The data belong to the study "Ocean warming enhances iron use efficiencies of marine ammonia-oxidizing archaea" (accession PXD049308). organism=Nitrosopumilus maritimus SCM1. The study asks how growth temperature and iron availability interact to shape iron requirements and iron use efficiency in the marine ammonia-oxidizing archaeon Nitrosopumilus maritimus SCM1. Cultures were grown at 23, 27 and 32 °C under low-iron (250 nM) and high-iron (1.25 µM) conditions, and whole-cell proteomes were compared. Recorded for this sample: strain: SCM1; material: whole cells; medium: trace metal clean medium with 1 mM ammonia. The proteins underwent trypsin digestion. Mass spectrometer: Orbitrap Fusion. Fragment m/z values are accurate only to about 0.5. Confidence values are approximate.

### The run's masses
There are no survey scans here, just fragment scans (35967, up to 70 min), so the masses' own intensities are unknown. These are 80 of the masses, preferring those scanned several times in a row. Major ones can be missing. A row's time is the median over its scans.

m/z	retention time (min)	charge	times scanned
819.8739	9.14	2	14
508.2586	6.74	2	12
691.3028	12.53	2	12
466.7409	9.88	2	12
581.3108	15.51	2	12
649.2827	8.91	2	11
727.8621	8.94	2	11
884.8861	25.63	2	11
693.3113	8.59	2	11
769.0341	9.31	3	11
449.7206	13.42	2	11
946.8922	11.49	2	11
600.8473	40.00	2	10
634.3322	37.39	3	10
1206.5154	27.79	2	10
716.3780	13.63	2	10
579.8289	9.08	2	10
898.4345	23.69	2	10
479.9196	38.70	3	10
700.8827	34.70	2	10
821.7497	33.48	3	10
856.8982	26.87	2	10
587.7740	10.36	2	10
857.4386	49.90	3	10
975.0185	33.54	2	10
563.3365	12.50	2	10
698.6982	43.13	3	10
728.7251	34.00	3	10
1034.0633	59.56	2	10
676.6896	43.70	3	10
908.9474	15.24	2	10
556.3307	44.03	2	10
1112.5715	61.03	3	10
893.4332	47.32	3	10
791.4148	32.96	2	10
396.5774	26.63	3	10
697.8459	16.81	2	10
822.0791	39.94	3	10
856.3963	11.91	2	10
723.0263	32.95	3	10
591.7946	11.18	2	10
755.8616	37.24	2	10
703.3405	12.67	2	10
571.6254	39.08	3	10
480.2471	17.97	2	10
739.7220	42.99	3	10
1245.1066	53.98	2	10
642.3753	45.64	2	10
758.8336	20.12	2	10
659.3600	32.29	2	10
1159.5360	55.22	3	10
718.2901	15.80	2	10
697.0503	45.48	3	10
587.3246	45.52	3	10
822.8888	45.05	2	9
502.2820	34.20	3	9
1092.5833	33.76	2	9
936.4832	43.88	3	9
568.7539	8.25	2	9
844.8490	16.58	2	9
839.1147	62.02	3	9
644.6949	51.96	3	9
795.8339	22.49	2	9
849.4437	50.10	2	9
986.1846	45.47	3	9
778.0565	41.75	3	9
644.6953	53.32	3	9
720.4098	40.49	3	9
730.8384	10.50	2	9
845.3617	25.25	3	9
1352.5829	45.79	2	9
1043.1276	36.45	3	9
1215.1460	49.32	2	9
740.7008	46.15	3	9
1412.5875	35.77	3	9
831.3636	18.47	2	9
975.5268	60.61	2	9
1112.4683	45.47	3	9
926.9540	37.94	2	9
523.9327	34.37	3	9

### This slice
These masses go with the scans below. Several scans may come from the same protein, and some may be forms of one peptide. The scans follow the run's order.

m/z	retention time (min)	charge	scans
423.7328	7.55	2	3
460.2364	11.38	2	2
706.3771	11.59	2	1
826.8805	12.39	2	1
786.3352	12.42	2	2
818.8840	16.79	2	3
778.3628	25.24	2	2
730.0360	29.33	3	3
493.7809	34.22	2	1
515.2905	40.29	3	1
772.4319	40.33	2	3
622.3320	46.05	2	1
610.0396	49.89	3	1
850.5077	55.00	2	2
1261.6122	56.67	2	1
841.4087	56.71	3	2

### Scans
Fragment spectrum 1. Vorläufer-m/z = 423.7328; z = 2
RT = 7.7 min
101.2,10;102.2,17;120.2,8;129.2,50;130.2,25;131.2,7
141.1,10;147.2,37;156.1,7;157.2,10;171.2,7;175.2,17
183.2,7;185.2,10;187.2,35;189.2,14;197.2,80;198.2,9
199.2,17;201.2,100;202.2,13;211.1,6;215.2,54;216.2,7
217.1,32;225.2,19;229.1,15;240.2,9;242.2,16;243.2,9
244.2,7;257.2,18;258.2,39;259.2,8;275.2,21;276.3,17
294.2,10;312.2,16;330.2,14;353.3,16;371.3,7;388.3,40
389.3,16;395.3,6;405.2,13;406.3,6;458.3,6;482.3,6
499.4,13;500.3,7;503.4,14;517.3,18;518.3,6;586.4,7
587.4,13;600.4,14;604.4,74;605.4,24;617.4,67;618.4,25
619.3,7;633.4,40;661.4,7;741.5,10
Fragment ions: 102.2 [a1]; 129.2 [y1-H2O]; 147.2 [y1]; 215.2 [a2]; 225.2 [b2-H2O]; 243.2 [b2]; 257.2 [y2-H2O]; 258.2 [y2-NH3]; 275.2 [y2]; 312.2 [b3-H2O]; 330.2 [b3]; 371.3 [y3-NH3]; 388.3 [y3]; 499.4 [y4-H2O]; 517.3 [y4]; 518.3 [y4 isotope]; 586.4 [y5-H2O]; 587.4 [y5-NH3]; 604.4 [y5]; 605.4 [y5 isotope]
Proposed peptides: {"ELSELQK": "likely", "EISQLEK": "long shot"}

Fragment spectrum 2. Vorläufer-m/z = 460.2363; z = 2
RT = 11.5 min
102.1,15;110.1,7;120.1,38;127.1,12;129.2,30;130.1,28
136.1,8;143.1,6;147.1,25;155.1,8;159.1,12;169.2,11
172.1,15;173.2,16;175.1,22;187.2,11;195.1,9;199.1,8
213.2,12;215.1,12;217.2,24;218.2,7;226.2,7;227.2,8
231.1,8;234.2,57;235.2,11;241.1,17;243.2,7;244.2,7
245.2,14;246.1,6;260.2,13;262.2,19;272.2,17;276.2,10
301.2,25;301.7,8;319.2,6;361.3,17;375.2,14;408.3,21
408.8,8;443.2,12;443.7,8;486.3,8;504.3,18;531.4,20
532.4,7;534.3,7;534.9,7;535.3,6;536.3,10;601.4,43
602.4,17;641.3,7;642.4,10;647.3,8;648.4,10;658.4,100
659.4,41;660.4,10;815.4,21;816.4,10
Fragment ions: 120.1 [immonium F]; 175.1 [y1]; 234.2 [a2]; 244.2 [b2-H2O]; 245.2 [b2-NH3]; 262.2 [b2]; 276.2 [y2]; 301.2 [b3-H2O]; 319.2 [b3]; 375.2 [y3]; 486.3 [y4-H2O]; 504.3 [y4]; 601.4 [y5]; 602.4 [y5 isotope]; 641.3 [y6-NH3]; 658.4 [y6]; 659.4 [y6 isotope]
Proposed peptides: {"NFGPEVTR": "near certain"}
Source protein: Glutamyl-tRNA(Gln) amidotransferase subunit A (gatA, A9A1D0)

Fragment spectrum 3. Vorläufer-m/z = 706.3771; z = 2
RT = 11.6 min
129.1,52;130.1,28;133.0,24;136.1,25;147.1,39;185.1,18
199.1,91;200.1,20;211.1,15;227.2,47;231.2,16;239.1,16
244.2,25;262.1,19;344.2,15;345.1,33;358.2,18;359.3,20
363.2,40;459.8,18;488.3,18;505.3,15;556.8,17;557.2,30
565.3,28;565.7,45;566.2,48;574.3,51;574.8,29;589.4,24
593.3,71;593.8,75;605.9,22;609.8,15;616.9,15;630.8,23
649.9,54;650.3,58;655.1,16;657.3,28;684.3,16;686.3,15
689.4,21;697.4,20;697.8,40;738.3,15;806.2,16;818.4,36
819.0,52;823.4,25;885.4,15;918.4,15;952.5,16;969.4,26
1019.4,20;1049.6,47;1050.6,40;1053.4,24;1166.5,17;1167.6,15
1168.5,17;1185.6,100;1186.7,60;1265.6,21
Fragment ions: 129.1 [y1-H2O]; 147.1 [y1]; 199.1 [a2]; 227.2 [b2]; 359.3 [y3]; 488.3 [y4]; 557.2 [b5]; 589.4 [y5]; 593.3 [y10++]; 650.3 [y11++]; 686.3 [b6]; 697.8 [prec-H2O++]; 806.2 [b7-NH3]; 823.4 [b7]; 952.5 [y8-NH3]; 969.4 [y8]; 1053.4 [b9]; 1166.5 [b10]; 1167.6 [b10 isotope]; 1168.5 [y10-NH3]; 1185.6 [y10]; 1186.7 [y10 isotope]; 1265.6 [b11]
Proposed peptides: {"ILSENEHTELVK": "near certain"}
Source protein: ATP-dependent DNA helicase Hel308 (hel308, A9A311)

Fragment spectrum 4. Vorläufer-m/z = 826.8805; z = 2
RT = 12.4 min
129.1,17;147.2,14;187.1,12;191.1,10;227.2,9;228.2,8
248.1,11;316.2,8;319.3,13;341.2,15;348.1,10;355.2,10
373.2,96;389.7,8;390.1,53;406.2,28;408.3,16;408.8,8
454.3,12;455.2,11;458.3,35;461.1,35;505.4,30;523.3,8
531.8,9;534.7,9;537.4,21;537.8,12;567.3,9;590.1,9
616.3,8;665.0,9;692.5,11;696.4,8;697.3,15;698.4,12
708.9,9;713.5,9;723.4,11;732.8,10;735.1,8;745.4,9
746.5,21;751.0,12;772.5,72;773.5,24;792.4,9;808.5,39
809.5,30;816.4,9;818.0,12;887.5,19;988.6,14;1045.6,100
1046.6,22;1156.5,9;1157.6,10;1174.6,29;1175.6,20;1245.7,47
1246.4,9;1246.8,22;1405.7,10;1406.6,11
Fragment ions: 129.1 [y1-H2O]; 147.2 [y1]; 248.1 [y2]; 319.3 [y3]; 390.1 [b3-H2O]; 406.2 [y4]; 408.3 [b3]; 461.1 [b4-H2O]; 505.4 [y5]; 523.3 [y11++]; 772.5 [y8]; 773.5 [y8 isotope]; 818.0 [prec-H2O++]; 887.5 [y9]; 988.6 [y10]; 1045.6 [y11]; 1046.6 [y11 isotope]; 1174.6 [y12]; 1175.6 [y12 isotope]; 1245.7 [y13]; 1405.7 [b14]
Proposed peptides: {"EMM[Oxidation]AEGTDPAVVSATK": "very likely", "EM[Oxidation]MAEGTDPAVVSATK": "long shot"}
Source protein: Glutamyl-tRNA(Gln) amidotransferase subunit A (gatA, A9A1D0)

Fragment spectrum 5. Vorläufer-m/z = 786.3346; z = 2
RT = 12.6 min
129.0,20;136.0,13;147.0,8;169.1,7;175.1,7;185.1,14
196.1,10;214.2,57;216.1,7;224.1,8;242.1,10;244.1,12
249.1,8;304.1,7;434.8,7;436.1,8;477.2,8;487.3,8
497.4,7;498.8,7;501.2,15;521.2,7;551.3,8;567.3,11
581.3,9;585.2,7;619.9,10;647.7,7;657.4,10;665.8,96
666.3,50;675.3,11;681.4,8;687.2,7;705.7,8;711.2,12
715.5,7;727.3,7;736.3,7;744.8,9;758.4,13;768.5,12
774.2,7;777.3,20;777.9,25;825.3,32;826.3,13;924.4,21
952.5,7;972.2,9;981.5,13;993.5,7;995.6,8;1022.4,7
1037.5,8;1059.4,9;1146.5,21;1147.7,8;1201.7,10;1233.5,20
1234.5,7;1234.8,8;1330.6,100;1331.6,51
Fragment ions: 175.1 [y1]; 214.2 [a2]; 224.1 [b2-H2O]; 242.1 [b2]; 436.1 [y3]; 521.2 [y8-H2O++]; 551.3 [y4]; 665.8 [y11++]; 711.2 [y5]; 777.3 [prec-H2O++]; 825.3 [y6]; 826.3 [y6 isotope]; 993.5 [a9]; 1059.4 [y8]; 1146.5 [y9]; 1147.7 [y9 isotope]; 1233.5 [y10]; 1234.5 [y10 isotope]; 1330.6 [y11]; 1331.6 [y11 isotope]
Proposed peptides: {"QIPSSSFNC[Carbamidomethyl]DC[Carbamidomethyl]TR": "near certain"}
Source protein: Uncharacterized protein (Nmar_1669, A9A1Q0)

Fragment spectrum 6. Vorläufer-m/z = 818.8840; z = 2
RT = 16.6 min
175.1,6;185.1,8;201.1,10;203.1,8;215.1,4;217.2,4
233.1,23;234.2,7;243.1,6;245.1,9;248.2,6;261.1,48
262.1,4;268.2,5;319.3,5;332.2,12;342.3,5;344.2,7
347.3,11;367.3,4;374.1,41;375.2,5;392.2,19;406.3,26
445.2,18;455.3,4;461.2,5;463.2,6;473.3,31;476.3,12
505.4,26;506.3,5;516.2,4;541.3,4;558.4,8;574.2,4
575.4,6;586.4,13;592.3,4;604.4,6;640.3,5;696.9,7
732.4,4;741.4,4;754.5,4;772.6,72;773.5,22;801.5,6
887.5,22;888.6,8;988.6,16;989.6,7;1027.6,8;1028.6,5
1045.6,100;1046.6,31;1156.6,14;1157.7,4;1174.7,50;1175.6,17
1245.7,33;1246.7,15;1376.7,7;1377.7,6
Against scan 4, this peptide measures about 15.99 Da lighter. The peaks in common include scan 4's y4, y5, y8, y9, y10, y11, y12 and y13. Shifted by that mass: scan 4's b3 to 392.2.
Fragment ions: 233.1 [a2]; 243.1 [b2-H2O]; 248.2 [y2]; 261.1 [b2]; 319.3 [y3]; 374.1 [b3-H2O]; 392.2 [b3]; 406.3 [y4]; 445.2 [b4-H2O]; 463.2 [b4]; 505.4 [y5]; 506.3 [y5 isotope]; 574.2 [b5-H2O]; 586.4 [y6-H2O]; 592.3 [b5]; 604.4 [y6]; 732.4 [b7-H2O]; 772.6 [y8]; 773.5 [y8 isotope]; 887.5 [y9]; 888.6 [y9 isotope]; 988.6 [y10]; 989.6 [y10 isotope]; 1027.6 [y11-H2O]; 1045.6 [y11]; 1046.6 [y11 isotope]; 1156.6 [y12-H2O]; 1174.7 [y12]; 1175.6 [y12 isotope]; 1245.7 [y13]; 1246.7 [y13 isotope]; 1376.7 [y14]; 1377.7 [y14 isotope]
Proposed peptides: {"EMMAEGTDPAVVSATK": "near certain"}
Source protein: Glutamyl-tRNA(Gln) amidotransferase subunit A (gatA, A9A1D0)

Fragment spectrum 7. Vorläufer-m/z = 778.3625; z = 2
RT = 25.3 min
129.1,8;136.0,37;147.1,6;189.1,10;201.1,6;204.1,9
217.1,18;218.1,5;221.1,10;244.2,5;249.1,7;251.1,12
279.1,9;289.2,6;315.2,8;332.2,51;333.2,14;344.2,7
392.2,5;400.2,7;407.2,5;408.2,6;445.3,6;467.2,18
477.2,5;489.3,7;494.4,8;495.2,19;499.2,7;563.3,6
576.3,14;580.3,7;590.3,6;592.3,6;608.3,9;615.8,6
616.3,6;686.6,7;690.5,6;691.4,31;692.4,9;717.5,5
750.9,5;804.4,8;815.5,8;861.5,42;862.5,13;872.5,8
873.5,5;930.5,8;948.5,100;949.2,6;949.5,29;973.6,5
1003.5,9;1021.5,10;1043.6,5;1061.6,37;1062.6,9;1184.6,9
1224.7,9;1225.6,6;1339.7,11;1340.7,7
Fragment ions: 129.1 [y1-H2O]; 136.0 [immonium Y]; 147.1 [y1]; 189.1 [a2]; 204.1 [y2]; 217.1 [b2]; 315.2 [y3-H2O]; 332.2 [b3]; 333.2 [y3]; 467.2 [a4]; 477.2 [b4-H2O]; 489.3 [y5]; 495.2 [b4]; 576.3 [y6]; 580.3 [a5]; 590.3 [b5-H2O]; 608.3 [b5]; 691.4 [y7]; 692.4 [y7 isotope]; 804.4 [y8]; 861.5 [y9]; 862.5 [y9 isotope]; 930.5 [y10-H2O]; 948.5 [y10]; 1043.6 [y11-H2O]; 1061.6 [y11]; 1062.6 [y11 isotope]; 1224.7 [y12]; 1225.6 [y12 isotope]; 1339.7 [y13]; 1340.7 [y13 isotope]
Proposed peptides: {"SEDYLSGIDSGVEGK": "near certain"}
Source protein: Glutamyl-tRNA(Gln) amidotransferase subunit A (gatA, A9A1D0)

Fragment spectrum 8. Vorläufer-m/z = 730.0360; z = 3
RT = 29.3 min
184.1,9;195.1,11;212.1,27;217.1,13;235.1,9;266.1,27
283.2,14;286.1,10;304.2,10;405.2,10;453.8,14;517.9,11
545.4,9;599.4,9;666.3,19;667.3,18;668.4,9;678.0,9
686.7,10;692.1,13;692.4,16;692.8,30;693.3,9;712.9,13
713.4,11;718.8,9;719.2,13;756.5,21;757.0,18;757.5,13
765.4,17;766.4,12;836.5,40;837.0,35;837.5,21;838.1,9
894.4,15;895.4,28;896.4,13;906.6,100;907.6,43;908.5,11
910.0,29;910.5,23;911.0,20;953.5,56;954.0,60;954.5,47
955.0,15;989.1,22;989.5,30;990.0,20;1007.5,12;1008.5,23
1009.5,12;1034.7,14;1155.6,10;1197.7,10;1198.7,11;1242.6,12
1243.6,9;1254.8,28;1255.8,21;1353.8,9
Fragment ions: 184.1 [a2]; 195.1 [b2-NH3]; 212.1 [b2]; 266.1 [b3-NH3]; 283.2 [b3]; 453.8 [y8++]; 517.9 [y9++]; 545.4 [y5]; 599.4 [y10++]; 692.4 [y19+++]; 712.9 [y13++]; 756.5 [y14++]; 836.5 [y15++]; 906.6 [y8]; 910.0 [y16++]; 953.5 [y17++]; 989.1 [y18++]; 1007.5 [b19++]; 1034.7 [y9]; 1197.7 [y10]; 1254.8 [y11]; 1255.8 [y11 isotope]; 1353.8 [y12]
Proposed peptides: {"NPASFC[Carbamidomethyl]SAVGYKPTYGLISR": "near certain"}
Source protein: Glutamyl-tRNA(Gln) amidotransferase subunit A (gatA, A9A1D0)

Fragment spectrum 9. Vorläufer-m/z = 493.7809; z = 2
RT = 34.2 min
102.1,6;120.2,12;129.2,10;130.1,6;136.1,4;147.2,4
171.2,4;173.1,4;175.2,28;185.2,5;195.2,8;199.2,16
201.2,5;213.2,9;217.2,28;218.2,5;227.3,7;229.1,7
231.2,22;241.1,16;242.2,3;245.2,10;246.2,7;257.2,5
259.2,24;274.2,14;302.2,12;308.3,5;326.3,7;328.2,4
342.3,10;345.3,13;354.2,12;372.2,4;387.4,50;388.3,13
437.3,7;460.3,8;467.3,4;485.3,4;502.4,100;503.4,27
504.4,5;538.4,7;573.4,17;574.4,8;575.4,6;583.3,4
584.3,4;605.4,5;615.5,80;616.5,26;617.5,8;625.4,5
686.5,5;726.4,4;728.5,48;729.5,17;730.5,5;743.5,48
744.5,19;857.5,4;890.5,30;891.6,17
Fragment ions: 102.1 [a1]; 175.2 [y1]; 231.2 [a2]; 241.1 [b2-H2O]; 257.2 [y2-NH3]; 259.2 [b2]; 274.2 [y2]; 308.3 [y5++]; 354.2 [b3-H2O]; 372.2 [b3]; 387.4 [y3]; 388.3 [y3 isotope]; 467.3 [b4-H2O]; 502.4 [y4]; 503.4 [y4 isotope]; 615.5 [y5]; 616.5 [y5 isotope]; 728.5 [y6]; 729.5 [y6 isotope]; 857.5 [y7]
Proposed peptides: {"EELLDLVR": "near certain"}
Source protein: ATP-dependent DNA helicase Hel308 (hel308, A9A311)

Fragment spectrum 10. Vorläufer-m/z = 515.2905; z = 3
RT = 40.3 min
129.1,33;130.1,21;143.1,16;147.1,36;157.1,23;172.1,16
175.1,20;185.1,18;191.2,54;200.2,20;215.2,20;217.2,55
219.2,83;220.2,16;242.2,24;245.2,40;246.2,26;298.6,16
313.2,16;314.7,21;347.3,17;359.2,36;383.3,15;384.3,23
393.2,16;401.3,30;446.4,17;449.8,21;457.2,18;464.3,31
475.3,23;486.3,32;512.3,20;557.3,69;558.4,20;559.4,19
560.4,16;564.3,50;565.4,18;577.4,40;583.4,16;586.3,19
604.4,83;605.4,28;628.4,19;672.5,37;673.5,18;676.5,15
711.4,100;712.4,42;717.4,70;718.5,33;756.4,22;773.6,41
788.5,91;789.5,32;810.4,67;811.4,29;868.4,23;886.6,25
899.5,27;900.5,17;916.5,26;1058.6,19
Fragment ions: 129.1 [y1-H2O]; 147.1 [y1]; 217.2 [a2]; 245.2 [b2]; 246.2 [y2]; 347.3 [y3]; 359.2 [y6++]; 449.8 [y8-H2O++]; 475.3 [y4]; 486.3 [b4]; 557.3 [b5]; 558.4 [b5 isotope]; 586.3 [y5-H2O]; 604.4 [y5]; 605.4 [y5 isotope]; 628.4 [b6]; 717.4 [y6]; 718.5 [y6 isotope]; 756.4 [b7]; 788.5 [y7]; 789.5 [y7 isotope]; 899.5 [y8-NH3]; 900.5 [y8-NH3 isotope]; 916.5 [y8]; 1058.6 [y10]
Proposed peptides: {"MLLQAAQALEQTVK": "near certain"}
Source protein: Glutamyl-tRNA(Gln) amidotransferase subunit A (gatA, A9A1D0)

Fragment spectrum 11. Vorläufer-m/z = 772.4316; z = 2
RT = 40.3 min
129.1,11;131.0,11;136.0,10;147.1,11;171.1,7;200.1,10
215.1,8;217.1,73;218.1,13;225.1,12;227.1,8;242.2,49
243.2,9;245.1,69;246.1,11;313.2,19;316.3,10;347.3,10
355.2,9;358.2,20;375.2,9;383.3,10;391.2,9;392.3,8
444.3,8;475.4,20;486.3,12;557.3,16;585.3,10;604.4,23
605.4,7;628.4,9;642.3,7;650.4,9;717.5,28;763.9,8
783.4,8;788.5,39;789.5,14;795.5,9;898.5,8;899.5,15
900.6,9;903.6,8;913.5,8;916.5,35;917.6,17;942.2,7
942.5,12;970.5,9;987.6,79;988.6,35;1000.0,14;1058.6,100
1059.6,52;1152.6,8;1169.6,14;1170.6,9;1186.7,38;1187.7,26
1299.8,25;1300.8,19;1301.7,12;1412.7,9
The same neutral mass as scan 10, at another charge and at about the same time. The peaks in common include scan 10's y1, y3, y4, y5, y6, y7, y8 and y10.
Fragment ions: 129.1 [y1-H2O]; 147.1 [y1]; 217.1 [a2]; 227.1 [b2-H2O]; 245.1 [b2]; 347.3 [y3]; 358.2 [b3]; 475.4 [y4]; 486.3 [b4]; 557.3 [b5]; 604.4 [y5]; 605.4 [y5 isotope]; 628.4 [b6]; 650.4 [y12++]; 717.5 [y6]; 788.5 [y7]; 789.5 [y7 isotope]; 898.5 [y8-H2O]; 899.5 [y8-NH3]; 900.6 [y8-NH3 isotope]; 916.5 [y8]; 917.6 [y8 isotope]; 970.5 [y9-NH3]; 987.6 [y9]; 988.6 [y9 isotope]; 1058.6 [y10]; 1059.6 [y10 isotope]; 1169.6 [y11-NH3 or a11]; 1186.7 [y11]; 1187.7 [y11 isotope]; 1299.8 [y12]; 1300.8 [y12 isotope]
Proposed peptides: {"MLLQAAQALEQTVK": "near certain"}
Source protein: Glutamyl-tRNA(Gln) amidotransferase subunit A (gatA, A9A1D0)

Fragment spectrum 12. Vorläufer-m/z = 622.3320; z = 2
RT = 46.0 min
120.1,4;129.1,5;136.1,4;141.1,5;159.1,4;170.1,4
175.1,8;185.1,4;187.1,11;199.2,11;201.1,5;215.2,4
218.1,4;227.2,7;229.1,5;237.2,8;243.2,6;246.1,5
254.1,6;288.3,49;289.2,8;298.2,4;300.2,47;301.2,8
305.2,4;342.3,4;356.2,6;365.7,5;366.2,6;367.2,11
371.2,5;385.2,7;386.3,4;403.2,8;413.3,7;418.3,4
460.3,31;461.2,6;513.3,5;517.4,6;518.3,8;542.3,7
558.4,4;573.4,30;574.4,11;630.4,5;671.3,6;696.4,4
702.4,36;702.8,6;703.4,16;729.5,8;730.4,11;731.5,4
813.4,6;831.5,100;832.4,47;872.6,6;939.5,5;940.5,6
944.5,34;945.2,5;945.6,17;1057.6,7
Fragment ions: 159.1 [a2]; 175.1 [y1]; 187.1 [b2]; 288.3 [y2]; 300.2 [b3]; 403.2 [y3]; 413.3 [b4]; 460.3 [y4]; 461.2 [y4 isotope]; 542.3 [b5]; 573.4 [y5]; 574.4 [y5 isotope]; 671.3 [b6]; 702.4 [y6]; 831.5 [y7]; 832.4 [y7 isotope]; 944.5 [y8]; 1057.6 [y9]
Proposed peptides: {"ADLLEELGDLR": "near certain"}
Source protein: ATP-dependent DNA helicase Hel308 (hel308, A9A311)

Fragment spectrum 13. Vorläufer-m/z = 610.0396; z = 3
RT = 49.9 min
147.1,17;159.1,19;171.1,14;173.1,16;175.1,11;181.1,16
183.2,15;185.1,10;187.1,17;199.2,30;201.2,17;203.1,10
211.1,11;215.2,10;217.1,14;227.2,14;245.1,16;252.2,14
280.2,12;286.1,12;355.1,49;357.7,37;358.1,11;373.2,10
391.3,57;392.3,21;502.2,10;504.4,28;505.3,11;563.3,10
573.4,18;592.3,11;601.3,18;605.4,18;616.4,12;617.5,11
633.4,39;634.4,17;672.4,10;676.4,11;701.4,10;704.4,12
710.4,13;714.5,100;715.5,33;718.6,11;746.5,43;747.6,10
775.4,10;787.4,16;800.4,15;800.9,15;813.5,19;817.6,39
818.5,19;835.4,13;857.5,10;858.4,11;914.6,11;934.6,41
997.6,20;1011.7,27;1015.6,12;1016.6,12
Fragment ions: 147.1 [y1]; 357.7 [y6++]; 391.3 [y3]; 392.3 [y3 isotope]; 504.4 [y4]; 505.3 [y4 isotope]; 605.4 [a5]; 616.4 [b5-NH3]; 617.5 [y5]; 633.4 [b5]; 634.4 [b5 isotope]; 714.5 [y6]; 715.5 [y6 isotope]; 746.5 [b6]; 747.6 [b6 isotope]; 813.5 [y7]; 817.6 [b7]; 818.5 [b7 isotope]; 914.6 [y8 or b8]; 997.6 [b9-H2O]; 1011.7 [y9]; 1015.6 [b9]
Proposed peptides: {"KYDLLIAPTVPILPFK": "near certain"}
Source protein: Glutamyl-tRNA(Gln) amidotransferase subunit A (gatA, A9A1D0)

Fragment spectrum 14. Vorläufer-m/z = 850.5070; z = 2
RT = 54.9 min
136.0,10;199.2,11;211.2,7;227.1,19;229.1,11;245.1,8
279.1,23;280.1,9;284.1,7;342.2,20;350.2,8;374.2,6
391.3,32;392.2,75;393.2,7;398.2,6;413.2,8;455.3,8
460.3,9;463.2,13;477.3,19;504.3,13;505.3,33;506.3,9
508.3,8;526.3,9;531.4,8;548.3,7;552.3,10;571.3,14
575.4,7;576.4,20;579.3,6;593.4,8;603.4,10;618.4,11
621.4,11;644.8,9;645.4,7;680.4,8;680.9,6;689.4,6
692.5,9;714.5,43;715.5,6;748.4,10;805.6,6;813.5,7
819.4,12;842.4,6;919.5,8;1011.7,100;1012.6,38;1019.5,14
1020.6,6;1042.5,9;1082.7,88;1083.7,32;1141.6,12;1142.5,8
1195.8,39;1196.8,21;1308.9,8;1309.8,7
Against scan 13, the neutral mass is about 128.10 Da lighter. Shared peaks include scan 13's y3, y4, y6, y7 and y9. Shifted by that mass: scan 13's b5 to 505.3 (b4 here), b6 to 618.4 (b5 here), b7 to 689.4 (b6 here).
Fragment ions: 279.1 [b2]; 391.3 [y3]; 392.2 [b3]; 393.2 [b3 isotope]; 477.3 [a4]; 504.3 [y4]; 505.3 [b4]; 506.3 [b4 isotope]; 618.4 [b5]; 689.4 [b6]; 714.5 [y6]; 715.5 [y6 isotope]; 813.5 [y7]; 1011.7 [y9]; 1012.6 [y9 isotope]; 1082.7 [y10]; 1195.8 [y11]; 1308.9 [y12]; 1309.8 [b12]
Proposed peptides: {"YDLLIAPTVPILPFK": "near certain"}
Source protein: Glutamyl-tRNA(Gln) amidotransferase subunit A (gatA, A9A1D0)

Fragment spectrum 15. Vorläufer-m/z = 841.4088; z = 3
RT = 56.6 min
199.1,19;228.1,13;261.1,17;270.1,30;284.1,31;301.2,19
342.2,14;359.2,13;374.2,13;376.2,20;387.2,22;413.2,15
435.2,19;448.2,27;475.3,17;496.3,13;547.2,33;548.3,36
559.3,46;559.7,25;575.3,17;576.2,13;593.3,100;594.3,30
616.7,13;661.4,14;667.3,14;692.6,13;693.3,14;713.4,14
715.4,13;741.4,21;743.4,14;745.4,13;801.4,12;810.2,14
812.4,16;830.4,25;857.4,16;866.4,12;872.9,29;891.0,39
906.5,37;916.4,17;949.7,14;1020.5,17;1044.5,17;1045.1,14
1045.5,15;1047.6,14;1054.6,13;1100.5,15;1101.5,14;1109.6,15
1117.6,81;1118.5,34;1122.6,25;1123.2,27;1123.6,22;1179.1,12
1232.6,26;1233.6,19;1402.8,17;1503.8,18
Fragment ions: 199.1 [b2-H2O]; 261.1 [y2]; 270.1 [b3-H2O]; 359.2 [y3-NH3]; 376.2 [y3]; 435.2 [b4]; 475.3 [y4]; 548.3 [b5]; 559.3 [y10++ or y5-NH3]; 616.7 [y11++]; 661.4 [b6]; 857.4 [b16-H2O++]; 866.4 [b16++]; 906.5 [y8 or b8]; 1020.5 [y9]; 1044.5 [y19++]; 1100.5 [y10-NH3]; 1117.6 [y10]; 1118.5 [y10 isotope]; 1122.6 [b21-H2O++]; 1232.6 [y11]; 1233.6 [y11 isotope]; 1402.8 [y13]; 1503.8 [y14]
Proposed peptides: {"DTAFLLNMITGLDPNDNTTVDNK": "near certain"}
Source protein: Glutamyl-tRNA(Gln) amidotransferase subunit A (gatA, A9A1D0)

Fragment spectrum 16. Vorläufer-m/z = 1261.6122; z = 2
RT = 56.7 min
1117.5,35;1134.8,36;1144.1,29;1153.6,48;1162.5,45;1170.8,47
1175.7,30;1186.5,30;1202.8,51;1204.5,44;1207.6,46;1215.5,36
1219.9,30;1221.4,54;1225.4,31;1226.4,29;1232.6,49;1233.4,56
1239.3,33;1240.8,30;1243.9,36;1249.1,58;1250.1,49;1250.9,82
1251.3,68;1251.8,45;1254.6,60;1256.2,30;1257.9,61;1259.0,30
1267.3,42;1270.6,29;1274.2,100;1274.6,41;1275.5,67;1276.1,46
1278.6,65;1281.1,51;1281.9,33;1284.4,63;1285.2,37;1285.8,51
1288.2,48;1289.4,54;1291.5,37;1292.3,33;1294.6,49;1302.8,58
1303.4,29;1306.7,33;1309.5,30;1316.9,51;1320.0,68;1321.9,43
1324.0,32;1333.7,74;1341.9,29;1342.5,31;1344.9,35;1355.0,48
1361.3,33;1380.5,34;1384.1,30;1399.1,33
Fragment ions: 1117.5 [y10]; 1232.6 [y11]
Proposed peptides: {"DTAFLLNMITGLDPNDNTTVDNK": "toss-up"}
Source protein: Glutamyl-tRNA(Gln) amidotransferase subunit A (gatA, A9A1D0), if the peptide is right

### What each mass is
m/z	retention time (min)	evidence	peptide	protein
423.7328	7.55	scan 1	ELSELQK (uncertain)	-
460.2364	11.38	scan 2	NFGPEVTR	gatA
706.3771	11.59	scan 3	ILSENEHTELVK	hel308
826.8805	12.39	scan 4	EMM[Oxidation]AEGTDPAVVSATK (site uncertain)	gatA
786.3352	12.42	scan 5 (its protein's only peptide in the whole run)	QIPSSSFNC[Carbamidomethyl]DC[Carbamidomethyl]TR	Uncharacterized protein (A9A1Q0) (rests on one peptide)
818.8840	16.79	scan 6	EMMAEGTDPAVVSATK	gatA
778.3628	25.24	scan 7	SEDYLSGIDSGVEGK	gatA
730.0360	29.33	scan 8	NPASFC[Carbamidomethyl]SAVGYKPTYGLISR	gatA
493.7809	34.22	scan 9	EELLDLVR	hel308
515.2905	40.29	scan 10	MLLQAAQALEQTVK	gatA
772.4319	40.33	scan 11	MLLQAAQALEQTVK	gatA
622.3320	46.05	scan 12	ADLLEELGDLR	hel308
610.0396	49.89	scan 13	KYDLLIAPTVPILPFK	gatA
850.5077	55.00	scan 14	YDLLIAPTVPILPFK	gatA
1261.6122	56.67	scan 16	DTAFLLNMITGLDPNDNTTVDNK (uncertain)	gatA, if the peptide is right
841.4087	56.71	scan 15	DTAFLLNMITGLDPNDNTTVDNK	gatA

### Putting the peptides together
- Scans 2, 4, 6, 7, 8, 10, 11, 13, 14 and 15: 8 peptides of Glutamyl-tRNA(Gln) amidotransferase subunit A (gatA, A9A1D0). These scans cover residues 179-198, 220-257, 264-279, 348-355, 393-408 and 462-475 of its 481 residues. Scan 16 may belong here too.
- Scans 3, 9 and 12: 3 peptides of ATP-dependent DNA helicase Hel308 (hel308, A9A311). These scans cover residues 292-303, 629-639 and 648-655 of its 709 residues.